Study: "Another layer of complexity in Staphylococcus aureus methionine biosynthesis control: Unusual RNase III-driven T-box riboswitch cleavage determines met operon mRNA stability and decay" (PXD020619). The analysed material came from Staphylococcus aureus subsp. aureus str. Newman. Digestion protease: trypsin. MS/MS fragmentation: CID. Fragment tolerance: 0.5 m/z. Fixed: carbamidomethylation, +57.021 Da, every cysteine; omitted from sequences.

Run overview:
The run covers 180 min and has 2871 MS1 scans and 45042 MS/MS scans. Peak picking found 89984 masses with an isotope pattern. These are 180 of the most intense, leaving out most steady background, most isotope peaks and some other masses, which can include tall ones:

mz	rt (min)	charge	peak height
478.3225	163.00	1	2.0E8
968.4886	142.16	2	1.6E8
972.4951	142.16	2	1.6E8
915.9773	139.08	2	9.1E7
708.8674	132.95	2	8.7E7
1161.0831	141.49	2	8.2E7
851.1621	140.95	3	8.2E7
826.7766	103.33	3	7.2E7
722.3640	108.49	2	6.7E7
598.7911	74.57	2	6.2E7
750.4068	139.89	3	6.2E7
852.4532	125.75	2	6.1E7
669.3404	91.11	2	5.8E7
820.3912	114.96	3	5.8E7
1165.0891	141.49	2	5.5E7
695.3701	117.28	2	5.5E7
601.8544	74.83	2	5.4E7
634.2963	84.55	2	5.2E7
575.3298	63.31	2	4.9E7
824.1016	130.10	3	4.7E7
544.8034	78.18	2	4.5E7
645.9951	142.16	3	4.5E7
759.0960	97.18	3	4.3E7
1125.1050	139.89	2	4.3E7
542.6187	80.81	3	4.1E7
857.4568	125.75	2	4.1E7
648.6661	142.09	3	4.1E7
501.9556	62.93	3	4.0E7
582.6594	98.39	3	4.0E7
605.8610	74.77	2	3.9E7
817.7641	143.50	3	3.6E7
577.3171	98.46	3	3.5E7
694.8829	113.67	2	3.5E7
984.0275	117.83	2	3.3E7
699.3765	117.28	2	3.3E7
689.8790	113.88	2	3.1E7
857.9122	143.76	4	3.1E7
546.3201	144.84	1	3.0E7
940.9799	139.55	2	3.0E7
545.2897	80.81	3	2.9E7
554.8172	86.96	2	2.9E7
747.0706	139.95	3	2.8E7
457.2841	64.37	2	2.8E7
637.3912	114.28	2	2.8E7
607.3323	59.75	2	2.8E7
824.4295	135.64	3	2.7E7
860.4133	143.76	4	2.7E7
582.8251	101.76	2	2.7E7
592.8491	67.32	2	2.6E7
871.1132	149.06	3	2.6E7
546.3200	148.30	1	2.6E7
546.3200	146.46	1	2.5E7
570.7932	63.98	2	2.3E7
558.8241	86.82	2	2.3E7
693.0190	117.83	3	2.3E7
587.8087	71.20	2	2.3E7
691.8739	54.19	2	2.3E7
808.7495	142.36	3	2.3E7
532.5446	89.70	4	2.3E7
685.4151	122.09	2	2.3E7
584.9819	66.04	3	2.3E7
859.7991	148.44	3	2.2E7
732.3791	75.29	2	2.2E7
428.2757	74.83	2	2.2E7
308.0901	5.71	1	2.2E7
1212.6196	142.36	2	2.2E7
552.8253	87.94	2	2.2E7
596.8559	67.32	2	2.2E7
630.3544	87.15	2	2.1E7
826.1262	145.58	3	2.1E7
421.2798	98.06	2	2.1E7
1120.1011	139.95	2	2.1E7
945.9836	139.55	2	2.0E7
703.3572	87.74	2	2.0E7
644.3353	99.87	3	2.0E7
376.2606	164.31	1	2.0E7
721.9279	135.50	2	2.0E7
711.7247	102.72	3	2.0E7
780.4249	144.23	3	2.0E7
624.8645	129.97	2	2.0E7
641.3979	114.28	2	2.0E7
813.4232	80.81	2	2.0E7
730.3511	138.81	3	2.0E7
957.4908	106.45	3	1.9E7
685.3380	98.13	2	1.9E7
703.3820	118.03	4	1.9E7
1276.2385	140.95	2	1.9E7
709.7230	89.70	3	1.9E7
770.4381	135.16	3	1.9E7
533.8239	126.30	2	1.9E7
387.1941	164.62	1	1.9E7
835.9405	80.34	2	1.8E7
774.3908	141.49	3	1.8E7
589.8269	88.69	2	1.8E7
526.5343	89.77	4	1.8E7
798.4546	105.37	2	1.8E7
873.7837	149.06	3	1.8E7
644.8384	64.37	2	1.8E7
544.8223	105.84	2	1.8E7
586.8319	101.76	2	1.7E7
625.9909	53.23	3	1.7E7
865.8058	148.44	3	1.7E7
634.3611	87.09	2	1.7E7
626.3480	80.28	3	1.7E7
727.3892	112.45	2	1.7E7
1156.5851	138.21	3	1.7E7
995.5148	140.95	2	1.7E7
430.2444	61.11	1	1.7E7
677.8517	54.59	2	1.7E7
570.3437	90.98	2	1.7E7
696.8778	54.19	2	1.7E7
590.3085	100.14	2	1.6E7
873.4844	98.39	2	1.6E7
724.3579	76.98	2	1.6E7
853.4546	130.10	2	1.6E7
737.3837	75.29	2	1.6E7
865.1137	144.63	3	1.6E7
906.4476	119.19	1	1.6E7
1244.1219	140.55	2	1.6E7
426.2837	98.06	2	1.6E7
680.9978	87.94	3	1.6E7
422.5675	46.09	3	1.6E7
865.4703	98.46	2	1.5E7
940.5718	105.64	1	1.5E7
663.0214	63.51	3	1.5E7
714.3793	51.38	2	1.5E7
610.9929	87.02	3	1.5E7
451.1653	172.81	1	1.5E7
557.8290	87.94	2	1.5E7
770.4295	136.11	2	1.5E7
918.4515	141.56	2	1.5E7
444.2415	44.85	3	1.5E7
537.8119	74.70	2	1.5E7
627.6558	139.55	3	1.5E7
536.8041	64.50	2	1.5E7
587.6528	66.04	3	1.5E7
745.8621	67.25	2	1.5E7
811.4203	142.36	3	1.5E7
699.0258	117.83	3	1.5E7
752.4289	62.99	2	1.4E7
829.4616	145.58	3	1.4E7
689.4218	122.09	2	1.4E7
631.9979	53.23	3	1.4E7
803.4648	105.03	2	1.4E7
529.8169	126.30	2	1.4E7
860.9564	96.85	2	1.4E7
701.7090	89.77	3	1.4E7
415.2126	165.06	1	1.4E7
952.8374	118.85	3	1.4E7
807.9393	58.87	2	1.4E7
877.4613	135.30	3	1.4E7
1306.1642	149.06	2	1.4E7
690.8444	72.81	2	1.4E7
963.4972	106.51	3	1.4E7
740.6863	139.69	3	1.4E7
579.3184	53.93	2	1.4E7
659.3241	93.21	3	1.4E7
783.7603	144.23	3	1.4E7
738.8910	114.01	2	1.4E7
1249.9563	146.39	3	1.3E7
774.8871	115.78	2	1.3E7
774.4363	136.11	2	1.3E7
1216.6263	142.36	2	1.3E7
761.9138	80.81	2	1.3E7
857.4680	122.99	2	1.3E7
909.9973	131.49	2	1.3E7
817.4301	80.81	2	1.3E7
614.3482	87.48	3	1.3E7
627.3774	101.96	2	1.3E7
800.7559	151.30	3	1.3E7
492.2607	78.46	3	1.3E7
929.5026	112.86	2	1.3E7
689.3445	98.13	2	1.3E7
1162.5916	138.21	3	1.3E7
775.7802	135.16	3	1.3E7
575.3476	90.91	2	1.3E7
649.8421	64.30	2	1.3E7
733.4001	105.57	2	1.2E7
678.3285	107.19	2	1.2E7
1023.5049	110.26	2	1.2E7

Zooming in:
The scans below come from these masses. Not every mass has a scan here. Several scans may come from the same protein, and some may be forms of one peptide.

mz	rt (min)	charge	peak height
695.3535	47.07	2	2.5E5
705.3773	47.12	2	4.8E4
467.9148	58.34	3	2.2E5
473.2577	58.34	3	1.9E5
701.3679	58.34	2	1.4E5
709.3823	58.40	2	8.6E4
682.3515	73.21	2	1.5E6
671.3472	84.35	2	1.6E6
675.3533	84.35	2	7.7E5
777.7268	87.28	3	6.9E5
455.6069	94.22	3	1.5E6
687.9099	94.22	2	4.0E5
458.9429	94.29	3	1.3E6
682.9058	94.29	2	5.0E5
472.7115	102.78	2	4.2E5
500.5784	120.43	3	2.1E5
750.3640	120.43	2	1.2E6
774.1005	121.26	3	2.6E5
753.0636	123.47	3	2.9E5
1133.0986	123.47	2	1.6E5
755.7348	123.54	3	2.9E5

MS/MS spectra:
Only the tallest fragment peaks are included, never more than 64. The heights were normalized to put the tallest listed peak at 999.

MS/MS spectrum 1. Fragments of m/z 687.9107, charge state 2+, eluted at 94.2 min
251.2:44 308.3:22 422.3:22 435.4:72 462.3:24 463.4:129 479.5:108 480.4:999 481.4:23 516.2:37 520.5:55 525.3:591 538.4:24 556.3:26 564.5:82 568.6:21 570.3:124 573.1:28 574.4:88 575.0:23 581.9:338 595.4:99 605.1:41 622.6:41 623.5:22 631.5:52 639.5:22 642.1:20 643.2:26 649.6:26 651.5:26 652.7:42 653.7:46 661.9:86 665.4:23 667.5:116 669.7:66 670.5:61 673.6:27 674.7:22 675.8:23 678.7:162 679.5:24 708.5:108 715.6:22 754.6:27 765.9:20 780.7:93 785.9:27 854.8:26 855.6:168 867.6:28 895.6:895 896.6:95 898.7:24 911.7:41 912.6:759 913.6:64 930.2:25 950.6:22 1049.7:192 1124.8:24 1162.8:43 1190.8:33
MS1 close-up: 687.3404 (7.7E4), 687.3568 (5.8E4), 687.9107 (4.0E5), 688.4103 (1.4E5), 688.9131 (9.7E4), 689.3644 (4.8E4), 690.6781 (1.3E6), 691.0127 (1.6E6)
Assignment: LVIHGFLDPVVR[Label:13C(6)15N(4)]
Certainty: confident
Also possible: none
Source protein: FeS assembly protein SufD (sufD, A0A0H3KFA1)
Identified fragments: 308.3 = b3-H2O, 435.4 = a4, 462.3 = y4-H2O, 463.4 = b4, 480.4 = y4, 481.4 = y4 M+1, 520.5 = b5, 525.3 = y9²⁺, 581.9 = y10²⁺, 595.4 = y5, 631.5 = y11²⁺, 639.5 = a6, 667.5 = b6, 708.5 = y6, 780.7 = b7, 855.6 = y7, 867.6 = a8, 895.6 = b8, 896.6 = b8 M+1, 912.6 = y8, 913.6 = y8 M+1, 1049.7 = y9, 1190.8 = b11

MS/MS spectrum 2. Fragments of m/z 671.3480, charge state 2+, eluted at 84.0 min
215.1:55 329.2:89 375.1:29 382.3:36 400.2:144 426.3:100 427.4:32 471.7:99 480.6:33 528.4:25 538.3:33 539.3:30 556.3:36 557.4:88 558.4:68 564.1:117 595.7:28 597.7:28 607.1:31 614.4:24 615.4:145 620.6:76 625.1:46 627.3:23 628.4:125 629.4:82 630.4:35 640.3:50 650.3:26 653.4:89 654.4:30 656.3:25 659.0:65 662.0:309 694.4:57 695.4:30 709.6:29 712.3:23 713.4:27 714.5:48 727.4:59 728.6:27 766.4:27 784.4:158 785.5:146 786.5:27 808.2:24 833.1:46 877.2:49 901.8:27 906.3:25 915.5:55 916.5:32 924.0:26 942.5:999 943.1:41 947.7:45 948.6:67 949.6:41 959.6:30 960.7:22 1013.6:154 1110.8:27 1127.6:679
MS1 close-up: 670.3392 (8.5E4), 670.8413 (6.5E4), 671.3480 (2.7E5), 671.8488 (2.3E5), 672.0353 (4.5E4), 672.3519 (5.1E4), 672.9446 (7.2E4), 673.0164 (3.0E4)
Assignment: TINAPMVGTFYK
Certainty: confident
Also possible: none
Source protein: Biotin carboxyl carrier protein of acetyl-CoA carboxylase (accB, A0A0H3K8R5)
Identified fragments: 215.1 = b2, 329.2 = b3, 382.3 = b4-H2O, 400.2 = b4, 471.7 = y8²⁺, 564.1 = y10²⁺, 615.4 = y5, 628.4 = b6, 662.0 = precursor-H2O²⁺, 714.5 = y6, 727.4 = b7, 728.6 = b7 M+1, 766.4 = b8-H2O, 784.4 = b8, 942.5 = y8, 1013.6 = y9, 1127.6 = y10

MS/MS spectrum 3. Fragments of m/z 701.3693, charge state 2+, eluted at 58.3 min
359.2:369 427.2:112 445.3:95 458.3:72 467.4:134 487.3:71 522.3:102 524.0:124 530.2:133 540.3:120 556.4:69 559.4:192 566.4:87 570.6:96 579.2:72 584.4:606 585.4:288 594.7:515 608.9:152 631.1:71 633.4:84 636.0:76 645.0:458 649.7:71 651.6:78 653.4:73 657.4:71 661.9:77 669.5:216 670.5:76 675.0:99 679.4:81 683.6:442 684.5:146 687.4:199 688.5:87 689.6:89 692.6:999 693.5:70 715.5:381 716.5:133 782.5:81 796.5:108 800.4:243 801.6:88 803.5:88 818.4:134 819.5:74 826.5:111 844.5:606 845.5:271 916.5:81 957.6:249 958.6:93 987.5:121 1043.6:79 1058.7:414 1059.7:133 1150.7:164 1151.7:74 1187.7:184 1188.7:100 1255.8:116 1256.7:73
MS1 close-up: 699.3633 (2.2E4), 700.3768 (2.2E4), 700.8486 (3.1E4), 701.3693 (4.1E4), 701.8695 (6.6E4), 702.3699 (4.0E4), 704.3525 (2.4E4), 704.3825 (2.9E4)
Assignment: LTETLEMPKPDK
Certainty: confident
Also possible: none
Source protein: FeS assembly protein SufD (sufD, A0A0H3KFA1)
Identified fragments: 359.2 = y3, 427.2 = b4-H2O, 445.3 = b4, 487.3 = y4, 522.3 = b9²⁺, 540.3 = b5-H2O, 566.4 = y5-H2O, 584.4 = y5, 585.4 = y5 M+1, 594.7 = y10²⁺, 636.0 = y11-H2O²⁺, 645.0 = y11²⁺, 669.5 = b6-H2O, 670.5 = b6-H2O M+1, 687.4 = b6, 688.5 = b6 M+1, 692.6 = precursor-H2O²⁺, 715.5 = y6, 716.5 = y6 M+1, 800.4 = b7-H2O, 801.6 = b7-H2O M+1, 818.4 = b7, 819.5 = b7 M+1, 826.5 = y7-H2O, 844.5 = y7, 845.5 = y7 M+1, 957.6 = y8, 958.6 = y8 M+1, 1043.6 = b9, 1058.7 = y9, 1059.7 = y9 M+1, 1187.7 = y10, 1188.7 = y10 M+1, 1255.8 = b11, 1256.7 = b11 M+1

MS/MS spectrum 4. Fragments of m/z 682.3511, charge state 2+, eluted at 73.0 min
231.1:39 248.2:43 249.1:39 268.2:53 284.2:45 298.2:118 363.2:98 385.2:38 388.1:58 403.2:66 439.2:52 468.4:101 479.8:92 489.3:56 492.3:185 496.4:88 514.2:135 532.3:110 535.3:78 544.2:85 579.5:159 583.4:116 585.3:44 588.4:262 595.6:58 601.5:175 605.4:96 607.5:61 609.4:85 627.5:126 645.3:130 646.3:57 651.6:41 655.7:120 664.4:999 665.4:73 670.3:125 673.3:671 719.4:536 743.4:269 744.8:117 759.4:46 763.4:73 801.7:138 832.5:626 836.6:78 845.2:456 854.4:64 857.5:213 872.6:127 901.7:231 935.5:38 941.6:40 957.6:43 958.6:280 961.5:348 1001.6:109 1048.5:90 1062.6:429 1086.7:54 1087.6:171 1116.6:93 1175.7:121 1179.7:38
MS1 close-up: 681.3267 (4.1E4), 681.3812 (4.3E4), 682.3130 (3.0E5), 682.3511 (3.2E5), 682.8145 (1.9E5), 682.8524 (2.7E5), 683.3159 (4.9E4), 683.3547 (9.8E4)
Assignment: STLTEINIEDTK
Certainty: confident
Also possible: none
Source protein: Biotin carboxyl carrier protein of acetyl-CoA carboxylase (accB, A0A0H3K8R5)
Identified fragments: 231.1 = y2-NH3, 248.2 = y2, 284.2 = b3-H2O, 363.2 = y3, 385.2 = b4-H2O, 403.2 = b4, 492.3 = y4, 514.2 = b5-H2O, 532.3 = b5, 579.5 = y10-H2O²⁺, 588.4 = y10²⁺ or y5-NH3, 605.4 = y5, 645.3 = b6, 646.3 = b6 M+1, 673.3 = precursor-H2O²⁺, 719.4 = y6, 759.4 = b7, 832.5 = y7, 872.6 = b8, 961.5 = y8, 1001.6 = b9, 1062.6 = y9, 1116.6 = b10, 1175.7 = y10

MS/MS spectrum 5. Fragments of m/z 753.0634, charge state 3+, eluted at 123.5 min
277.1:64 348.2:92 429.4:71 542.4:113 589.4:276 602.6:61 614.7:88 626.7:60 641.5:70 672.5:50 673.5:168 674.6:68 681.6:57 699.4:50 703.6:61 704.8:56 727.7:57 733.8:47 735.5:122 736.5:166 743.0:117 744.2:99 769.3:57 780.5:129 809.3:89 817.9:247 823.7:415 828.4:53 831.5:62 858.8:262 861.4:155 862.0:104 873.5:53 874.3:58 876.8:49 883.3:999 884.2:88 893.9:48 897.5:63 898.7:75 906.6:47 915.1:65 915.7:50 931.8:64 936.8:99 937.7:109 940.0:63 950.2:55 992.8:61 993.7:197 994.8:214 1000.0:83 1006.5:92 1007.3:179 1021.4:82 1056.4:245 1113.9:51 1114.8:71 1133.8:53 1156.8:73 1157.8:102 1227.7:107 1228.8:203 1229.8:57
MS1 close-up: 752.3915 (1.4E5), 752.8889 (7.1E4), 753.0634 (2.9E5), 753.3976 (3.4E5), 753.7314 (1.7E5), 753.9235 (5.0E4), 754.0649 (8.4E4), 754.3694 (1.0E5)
Assignment: MIIAIVQDQDSQELADQLVK
Certainty: confident
Also possible: none
Source protein: Uncharacterized protein (NWMN_0447, A0A0H3K740)
Identified fragments: 429.4 = b4, 542.4 = b5, 641.5 = b6, 673.5 = y6, 674.6 = y6 M+1, 736.5 = b13²⁺, 809.3 = y14²⁺, 828.4 = b15²⁺, 858.8 = y15²⁺, 897.5 = y8-H2O, 915.1 = y16²⁺, 950.2 = b17²⁺, 1006.5 = b18²⁺, 1007.3 = y18²⁺, 1056.4 = b19²⁺

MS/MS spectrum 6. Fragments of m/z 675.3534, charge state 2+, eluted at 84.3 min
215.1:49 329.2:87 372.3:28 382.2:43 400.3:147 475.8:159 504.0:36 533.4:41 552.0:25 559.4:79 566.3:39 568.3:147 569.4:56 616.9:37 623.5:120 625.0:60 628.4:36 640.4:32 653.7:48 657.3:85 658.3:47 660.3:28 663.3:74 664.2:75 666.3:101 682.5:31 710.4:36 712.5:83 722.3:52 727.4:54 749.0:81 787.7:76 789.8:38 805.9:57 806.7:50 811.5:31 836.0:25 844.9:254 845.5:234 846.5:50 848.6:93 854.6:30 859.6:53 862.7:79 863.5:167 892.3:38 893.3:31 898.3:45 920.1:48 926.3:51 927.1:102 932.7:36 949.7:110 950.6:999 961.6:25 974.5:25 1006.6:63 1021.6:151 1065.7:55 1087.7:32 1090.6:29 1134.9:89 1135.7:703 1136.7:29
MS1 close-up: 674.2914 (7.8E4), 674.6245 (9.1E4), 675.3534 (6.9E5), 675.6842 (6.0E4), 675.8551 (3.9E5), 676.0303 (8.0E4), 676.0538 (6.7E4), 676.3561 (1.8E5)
Compared with scan 2, this peptide measures about 8.01 Da heavier. Shared peaks include scan 2's b3, b4, b6 and b7. Moved by the same mass, divided by the ion's charge: scan 2's y5 to 623.5, y8 to 950.6, y8²⁺ to 475.8, y9 to 1021.6, y10 to 1135.7.
Assignment: TINAPMVGTFYK[Label:13C(6)15N(2)]
Certainty: confident
Also possible: none
Source protein: Biotin carboxyl carrier protein of acetyl-CoA carboxylase (accB, A0A0H3K8R5)
Identified fragments: 329.2 = b3, 372.3 = a4, 382.2 = b4-H2O, 400.3 = b4, 475.8 = y8²⁺, 566.3 = y4, 568.3 = y10²⁺, 623.5 = y5, 625.0 = y11²⁺, 628.4 = b6, 666.3 = precursor-H2O²⁺, 710.4 = b7-NH3, 727.4 = b7, 950.6 = y8, 1021.6 = y9, 1135.7 = y10, 1136.7 = y10 M+1

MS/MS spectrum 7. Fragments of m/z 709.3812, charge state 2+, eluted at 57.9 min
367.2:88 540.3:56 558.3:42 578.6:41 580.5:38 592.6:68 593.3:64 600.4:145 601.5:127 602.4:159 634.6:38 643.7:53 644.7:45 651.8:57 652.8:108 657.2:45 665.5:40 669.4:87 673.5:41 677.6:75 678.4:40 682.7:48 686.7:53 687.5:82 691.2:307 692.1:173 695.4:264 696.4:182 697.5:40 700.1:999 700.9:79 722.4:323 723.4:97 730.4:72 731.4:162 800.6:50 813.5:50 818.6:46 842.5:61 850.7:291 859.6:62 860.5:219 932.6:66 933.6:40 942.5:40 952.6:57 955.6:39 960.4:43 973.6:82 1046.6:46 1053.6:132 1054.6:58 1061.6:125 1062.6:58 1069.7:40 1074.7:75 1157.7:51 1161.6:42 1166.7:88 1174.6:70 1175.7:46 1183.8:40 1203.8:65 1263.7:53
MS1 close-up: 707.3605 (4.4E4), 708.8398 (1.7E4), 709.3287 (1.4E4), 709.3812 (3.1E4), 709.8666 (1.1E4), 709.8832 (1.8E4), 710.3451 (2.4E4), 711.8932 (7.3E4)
Relative to scan 3, this peptide measures about 16.02 Da heavier. Shared peaks include that scan's b6 and b7. Moved by the same mass: scan 3's y5 to 600.4, y6 to 731.4, y7 to 860.5, y8 to 973.6, y9 to 1074.7.
Assignment: LTETLEMPK[Label:13C(6)15N(2)]PDK[Label:13C(6)15N(2)]
Certainty: confident
Also possible: none
Source protein: FeS assembly protein SufD (sufD, A0A0H3KFA1)
Identified fragments: 367.2 = y3, 540.3 = b5-H2O, 558.3 = b5, 600.4 = y5, 602.4 = y10²⁺, 652.8 = y11²⁺, 669.4 = b6-H2O, 687.5 = b6, 700.1 = precursor-H2O²⁺, 731.4 = y6, 818.6 = b7, 842.5 = y7-H2O, 860.5 = y7, 955.6 = y8-H2O, 973.6 = y8, 1074.7 = y9, 1203.8 = y10, 1263.7 = b11

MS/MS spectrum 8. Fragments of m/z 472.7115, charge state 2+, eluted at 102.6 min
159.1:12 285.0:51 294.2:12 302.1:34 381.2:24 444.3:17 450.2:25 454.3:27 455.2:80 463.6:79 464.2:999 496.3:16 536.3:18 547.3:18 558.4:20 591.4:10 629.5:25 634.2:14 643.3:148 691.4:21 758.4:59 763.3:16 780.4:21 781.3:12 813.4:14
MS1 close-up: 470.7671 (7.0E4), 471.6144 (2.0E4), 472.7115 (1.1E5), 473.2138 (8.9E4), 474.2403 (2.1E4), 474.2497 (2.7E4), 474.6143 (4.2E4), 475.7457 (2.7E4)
Assignment: WDFDSFK
Certainty: confident
Also possible: none
Source protein: FeS assembly protein SufD (sufD, A0A0H3KFA1)
Identified fragments: 285.0 = b2-NH3, 294.2 = y2, 302.1 = b2, 381.2 = y3, 463.6 = precursor-H2O²⁺, 643.3 = y5, 758.4 = y6, 780.4 = b6-H2O, 781.3 = b6-H2O M+1

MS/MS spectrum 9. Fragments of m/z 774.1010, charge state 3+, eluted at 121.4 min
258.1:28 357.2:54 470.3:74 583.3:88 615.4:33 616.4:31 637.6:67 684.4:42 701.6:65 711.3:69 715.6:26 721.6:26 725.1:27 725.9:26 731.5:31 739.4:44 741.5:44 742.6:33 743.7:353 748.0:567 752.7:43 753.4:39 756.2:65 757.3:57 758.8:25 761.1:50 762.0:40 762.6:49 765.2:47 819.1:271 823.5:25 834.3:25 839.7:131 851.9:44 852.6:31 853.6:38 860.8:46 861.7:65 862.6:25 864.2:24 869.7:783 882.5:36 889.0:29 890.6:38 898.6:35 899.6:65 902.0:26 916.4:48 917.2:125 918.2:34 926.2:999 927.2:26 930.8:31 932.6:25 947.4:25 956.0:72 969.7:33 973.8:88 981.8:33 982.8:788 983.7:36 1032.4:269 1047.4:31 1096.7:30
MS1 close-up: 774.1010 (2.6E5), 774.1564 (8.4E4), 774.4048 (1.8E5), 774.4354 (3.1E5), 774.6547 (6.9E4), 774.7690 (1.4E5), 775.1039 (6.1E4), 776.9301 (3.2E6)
Assignment: GAEVILTDTFALNK[Label:13C(6)15N(2)]PAQGLFAK[Label:13C(6)15N(2)]
Certainty: confident
Also possible: none
Source protein: Acetyltransferase, GNAT family protein (NWMN_1331, A0A0H3KGF0)
Identified fragments: 258.1 = b3, 357.2 = b4, 470.3 = b5, 583.3 = b6, 637.6 = y12²⁺, 684.4 = b7, 741.5 = b14²⁺, 819.1 = y15²⁺, 839.7 = y8, 869.7 = y16²⁺, 917.2 = y17-H2O²⁺, 926.2 = y17²⁺, 973.8 = y18-H2O²⁺, 982.8 = y18²⁺, 1032.4 = y19²⁺, 1047.4 = b10, 1096.7 = y20²⁺

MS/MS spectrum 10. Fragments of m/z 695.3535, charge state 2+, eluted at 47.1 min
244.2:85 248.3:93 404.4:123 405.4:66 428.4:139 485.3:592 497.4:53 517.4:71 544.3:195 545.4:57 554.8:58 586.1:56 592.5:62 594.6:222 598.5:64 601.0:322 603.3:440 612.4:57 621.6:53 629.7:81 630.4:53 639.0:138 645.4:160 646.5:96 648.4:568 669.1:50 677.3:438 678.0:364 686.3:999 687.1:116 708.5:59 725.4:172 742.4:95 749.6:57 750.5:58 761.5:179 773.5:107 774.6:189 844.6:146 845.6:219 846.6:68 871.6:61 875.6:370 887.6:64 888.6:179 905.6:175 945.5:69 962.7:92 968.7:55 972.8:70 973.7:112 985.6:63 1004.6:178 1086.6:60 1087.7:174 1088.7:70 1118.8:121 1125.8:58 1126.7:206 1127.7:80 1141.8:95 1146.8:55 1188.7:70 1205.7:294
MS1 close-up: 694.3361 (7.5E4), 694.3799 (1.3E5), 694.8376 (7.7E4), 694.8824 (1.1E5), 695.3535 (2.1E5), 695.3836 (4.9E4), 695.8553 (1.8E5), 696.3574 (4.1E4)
Assignment: LASNENLYGPSPK
Certainty: confident
Also possible: none
Source protein: Histidinol-phosphate aminotransferase (hisC, A6QF32)
Identified fragments: 244.2 = y2 or a3, 428.4 = y4, 485.3 = y5, 497.4 = b5-H2O, 603.3 = y11²⁺, 612.4 = b6-NH3, 630.4 = y6-H2O, 639.0 = y12²⁺, 648.4 = y6, 686.3 = precursor-H2O²⁺, 725.4 = b7-NH3, 742.4 = b7, 761.5 = y7, 875.6 = y8, 887.6 = b8-H2O, 888.6 = b8-NH3, 905.6 = b8, 945.5 = b9-NH3, 962.7 = b9, 1004.6 = y9, 1188.7 = y11-NH3, 1205.7 = y11

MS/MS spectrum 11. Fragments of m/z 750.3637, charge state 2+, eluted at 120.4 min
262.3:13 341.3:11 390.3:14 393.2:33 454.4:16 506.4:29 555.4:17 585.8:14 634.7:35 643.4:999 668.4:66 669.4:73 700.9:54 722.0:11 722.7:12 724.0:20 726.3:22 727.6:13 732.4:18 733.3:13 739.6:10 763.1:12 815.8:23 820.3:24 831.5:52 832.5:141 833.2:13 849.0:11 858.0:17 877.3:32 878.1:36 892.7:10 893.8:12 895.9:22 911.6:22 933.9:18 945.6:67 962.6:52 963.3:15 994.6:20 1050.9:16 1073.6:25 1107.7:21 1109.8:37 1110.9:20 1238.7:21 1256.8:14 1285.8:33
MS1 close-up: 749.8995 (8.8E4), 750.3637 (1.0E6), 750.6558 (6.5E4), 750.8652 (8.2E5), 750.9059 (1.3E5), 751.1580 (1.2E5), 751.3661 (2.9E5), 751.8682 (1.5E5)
Assignment: VDPDQLYYLMSR
Certainty: confident
Also possible: none
Source protein: FeS assembly protein SufD (sufD, A0A0H3KFA1)
Identified fragments: 393.2 = y3, 506.4 = y4, 643.4 = y10²⁺, 668.4 = b6, 669.4 = y5, 700.9 = y11²⁺, 831.5 = b7, 832.5 = y6, 945.6 = y7, 994.6 = b8, 1073.6 = y8, 1107.7 = b9, 1238.7 = b10, 1285.8 = y10

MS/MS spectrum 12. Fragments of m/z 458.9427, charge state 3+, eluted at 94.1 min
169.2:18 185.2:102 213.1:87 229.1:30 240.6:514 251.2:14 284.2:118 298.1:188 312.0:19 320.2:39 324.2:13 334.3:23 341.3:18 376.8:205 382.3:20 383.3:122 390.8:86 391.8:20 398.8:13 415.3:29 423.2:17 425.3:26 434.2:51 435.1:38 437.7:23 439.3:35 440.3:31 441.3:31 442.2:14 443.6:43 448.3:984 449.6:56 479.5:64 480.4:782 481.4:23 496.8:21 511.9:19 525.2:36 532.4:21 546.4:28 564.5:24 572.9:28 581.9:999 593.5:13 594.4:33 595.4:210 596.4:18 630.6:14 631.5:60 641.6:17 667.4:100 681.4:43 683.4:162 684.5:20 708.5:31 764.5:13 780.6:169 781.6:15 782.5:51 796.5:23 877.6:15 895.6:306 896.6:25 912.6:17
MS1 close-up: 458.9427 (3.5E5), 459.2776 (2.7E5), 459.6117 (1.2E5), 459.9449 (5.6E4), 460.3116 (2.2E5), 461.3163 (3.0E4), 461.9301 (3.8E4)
Same neutral mass as scan 1, in a different charge state and at about the same time. Shared peaks include scan 1's b7, b8, y4, y5, y6, y9²⁺, y10²⁺ and y11²⁺.
Assignment: LVIHGFLDPVVR[Label:13C(6)15N(4)]
Certainty: confident
Also possible: none
Source protein: FeS assembly protein SufD (sufD, A0A0H3KFA1)
Identified fragments: 185.2 = y1, 213.1 = b2, 240.6 = y4²⁺, 284.2 = y2, 334.3 = b6²⁺, 383.3 = y3, 390.8 = b7²⁺, 439.3 = b8-H2O²⁺, 448.3 = b8²⁺, 480.4 = y4, 481.4 = y4 M+1, 496.8 = b9²⁺, 525.2 = y9²⁺, 546.4 = b10²⁺, 572.9 = y10-H2O²⁺, 581.9 = y10²⁺, 595.4 = y5, 596.4 = y5 M+1, 631.5 = y11²⁺, 667.4 = b6, 708.5 = y6, 780.6 = b7, 781.6 = b7 M+1, 895.6 = b8, 896.6 = b8 M+1

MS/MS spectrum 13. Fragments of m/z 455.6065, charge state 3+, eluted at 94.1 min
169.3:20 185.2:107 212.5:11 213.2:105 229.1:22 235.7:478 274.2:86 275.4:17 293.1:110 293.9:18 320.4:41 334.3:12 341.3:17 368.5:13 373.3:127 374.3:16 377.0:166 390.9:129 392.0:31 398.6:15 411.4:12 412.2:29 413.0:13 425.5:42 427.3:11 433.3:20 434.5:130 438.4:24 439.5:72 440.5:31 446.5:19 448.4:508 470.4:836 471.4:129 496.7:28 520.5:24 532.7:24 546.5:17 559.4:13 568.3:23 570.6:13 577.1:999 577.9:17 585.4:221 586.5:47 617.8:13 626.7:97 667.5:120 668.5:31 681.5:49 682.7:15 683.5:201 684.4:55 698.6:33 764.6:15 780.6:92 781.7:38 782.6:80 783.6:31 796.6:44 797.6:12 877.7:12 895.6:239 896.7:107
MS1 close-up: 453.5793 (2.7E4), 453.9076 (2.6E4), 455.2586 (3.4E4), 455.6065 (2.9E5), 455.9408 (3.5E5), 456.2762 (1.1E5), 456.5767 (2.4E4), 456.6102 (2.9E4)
Against scan 12, this peptide measures about 10.01 Da lighter. Shared peaks include scan 12's b2, b6, b7, b7²⁺, b8 and b8²⁺. Shifted by that mass, divided by the ion's charge: that scan's y2 to 274.2, y3 to 373.3, y4 to 470.4, y4²⁺ to 235.7, y5 to 585.4.
Assignment: LVIHGFLDPVVR
Certainty: confident
Also possible: none
Source protein: FeS assembly protein SufD (sufD, A0A0H3KFA1)
Identified fragments: 185.2 = a2, 213.2 = b2, 235.7 = y4²⁺, 274.2 = y2, 373.3 = y3, 374.3 = y3 M+1, 390.9 = b7²⁺, 439.5 = b8-H2O²⁺, 448.4 = b8²⁺, 470.4 = y4, 471.4 = y4 M+1, 577.1 = y10²⁺, 585.4 = y5, 586.5 = y5 M+1, 626.7 = y11²⁺, 667.5 = b6, 668.5 = b6 M+1, 681.5 = y6-NH3, 698.6 = y6, 780.6 = b7, 781.7 = b7 M+1, 895.6 = b8, 896.7 = b8 M+1

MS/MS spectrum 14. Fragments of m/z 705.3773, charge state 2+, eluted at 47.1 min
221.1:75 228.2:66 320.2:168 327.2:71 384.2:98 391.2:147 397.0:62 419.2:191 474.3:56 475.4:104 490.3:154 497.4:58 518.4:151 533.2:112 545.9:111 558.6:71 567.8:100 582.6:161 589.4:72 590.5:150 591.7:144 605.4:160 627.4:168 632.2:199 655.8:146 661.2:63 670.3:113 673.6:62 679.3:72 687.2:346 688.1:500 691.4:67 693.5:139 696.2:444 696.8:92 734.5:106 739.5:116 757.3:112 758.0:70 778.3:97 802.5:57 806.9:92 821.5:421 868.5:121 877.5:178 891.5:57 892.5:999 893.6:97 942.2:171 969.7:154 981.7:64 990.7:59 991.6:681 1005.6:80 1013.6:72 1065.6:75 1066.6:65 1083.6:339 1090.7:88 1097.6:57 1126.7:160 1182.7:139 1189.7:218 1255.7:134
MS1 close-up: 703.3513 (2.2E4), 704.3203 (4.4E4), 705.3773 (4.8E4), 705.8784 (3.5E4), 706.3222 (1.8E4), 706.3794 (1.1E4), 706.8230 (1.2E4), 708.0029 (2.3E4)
Assignment: VGYVVASEHAIEK[Label:13C(6)15N(2)]
Certainty: confident
Also possible: none
Source protein: Histidinol-phosphate aminotransferase (hisC, A6QF32)
Identified fragments: 320.2 = b3, 391.2 = a4, 419.2 = b4, 490.3 = a5, 518.4 = b5, 545.9 = y10²⁺, 589.4 = b6, 605.4 = y5, 627.4 = y11²⁺, 655.8 = y12²⁺, 696.2 = precursor-H2O²⁺, 734.5 = y6, 821.5 = y7, 892.5 = y8, 893.6 = y8 M+1, 991.6 = y9, 1013.6 = b10, 1090.7 = y10, 1126.7 = b11, 1255.7 = b12

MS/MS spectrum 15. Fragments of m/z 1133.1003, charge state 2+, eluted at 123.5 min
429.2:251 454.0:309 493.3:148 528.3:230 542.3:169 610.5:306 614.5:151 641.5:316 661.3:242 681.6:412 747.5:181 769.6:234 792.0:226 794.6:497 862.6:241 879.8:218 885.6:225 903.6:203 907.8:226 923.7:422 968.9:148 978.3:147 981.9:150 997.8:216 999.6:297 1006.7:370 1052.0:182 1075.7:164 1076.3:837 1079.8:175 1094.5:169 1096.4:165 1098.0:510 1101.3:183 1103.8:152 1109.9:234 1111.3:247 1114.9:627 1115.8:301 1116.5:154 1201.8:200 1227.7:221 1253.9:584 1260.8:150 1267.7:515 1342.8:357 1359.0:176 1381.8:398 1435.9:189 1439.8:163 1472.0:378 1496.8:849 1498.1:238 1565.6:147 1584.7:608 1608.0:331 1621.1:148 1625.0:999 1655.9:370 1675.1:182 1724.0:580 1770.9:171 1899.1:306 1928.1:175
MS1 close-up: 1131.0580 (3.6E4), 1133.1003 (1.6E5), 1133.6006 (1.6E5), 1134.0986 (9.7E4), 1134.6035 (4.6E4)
Compared with scan 5, this peptide measures about 8.02 Da heavier. The peaks in common include that scan's b5 and b6. Moved by the same mass, divided by the ion's charge: scan 5's y6 to 681.6, y15²⁺ to 862.6.
Assignment: MIIAIVQDQDSQELADQLVK[Label:13C(6)15N(2)]
Certainty: confident
Also possible: none
Source protein: Uncharacterized protein (NWMN_0447, A0A0H3K740)
Identified fragments: 542.3 = b5, 610.5 = y5, 641.5 = b6, 681.6 = y6, 769.6 = b7, 794.6 = y7, 862.6 = y15²⁺, 923.7 = y8, 1253.9 = y11, 1342.8 = b12, 1381.8 = y12, 1472.0 = b13, 1496.8 = y13, 1625.0 = y14, 1655.9 = b15, 1724.0 = y15, 1770.9 = b16, 1899.1 = b17

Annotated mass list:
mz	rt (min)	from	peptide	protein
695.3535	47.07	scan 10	LASNENLYGPSPK	hisC
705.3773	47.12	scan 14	VGYVVASEHAIEK[Label:13C(6)15N(2)]	hisC
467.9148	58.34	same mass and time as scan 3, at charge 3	LTETLEMPKPDK	sufD
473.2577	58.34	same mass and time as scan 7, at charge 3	LTETLEMPK[Label:13C(6)15N(2)]PDK[Label:13C(6)15N(2)]	sufD
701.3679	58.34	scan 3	LTETLEMPKPDK	sufD
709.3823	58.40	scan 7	LTETLEMPK[Label:13C(6)15N(2)]PDK[Label:13C(6)15N(2)]	sufD
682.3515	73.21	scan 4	STLTEINIEDTK	accB
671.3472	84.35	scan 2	TINAPMVGTFYK	accB
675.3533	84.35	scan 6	TINAPMVGTFYK[Label:13C(6)15N(2)]	accB
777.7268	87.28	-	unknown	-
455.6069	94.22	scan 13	LVIHGFLDPVVR	sufD
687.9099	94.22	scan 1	LVIHGFLDPVVR[Label:13C(6)15N(4)]	sufD
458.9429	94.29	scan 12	LVIHGFLDPVVR[Label:13C(6)15N(4)]	sufD
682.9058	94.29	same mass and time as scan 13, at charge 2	LVIHGFLDPVVR	sufD
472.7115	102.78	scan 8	WDFDSFK	sufD
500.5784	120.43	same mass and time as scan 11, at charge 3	VDPDQLYYLMSR	sufD
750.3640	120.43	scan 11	VDPDQLYYLMSR	sufD
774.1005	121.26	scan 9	GAEVILTDTFALNK[Label:13C(6)15N(2)]PAQGLFAK[Label:13C(6)15N(2)]	Acetyltransferase, GNAT family protein (A0A0H3KGF0)
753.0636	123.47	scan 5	MIIAIVQDQDSQELADQLVK	Uncharacterized protein (A0A0H3K740)
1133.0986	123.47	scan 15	MIIAIVQDQDSQELADQLVK[Label:13C(6)15N(2)]	Uncharacterized protein (A0A0H3K740)
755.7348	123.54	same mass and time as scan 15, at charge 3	MIIAIVQDQDSQELADQLVK[Label:13C(6)15N(2)]	Uncharacterized protein (A0A0H3K740)

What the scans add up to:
- Scans 1, 3, 7, 8, 11, 12 and 13: 4 peptides of FeS assembly protein SufD (sufD, A0A0H3KFA1). These scans cover residues 36-47, 53-59, 382-393 and 403-414 of its 435 residues.
- Scans 2, 4 and 6: 2 peptides of Biotin carboxyl carrier protein of acetyl-CoA carboxylase (accB, A0A0H3K8R5). These scans cover residues 16-27 and 80-91 of its 154 residues.
- Scans 10 and 14: 2 peptides of Histidinol-phosphate aminotransferase (hisC, A6QF32). These scans cover residues 33-45 and 230-242 of its 352 residues.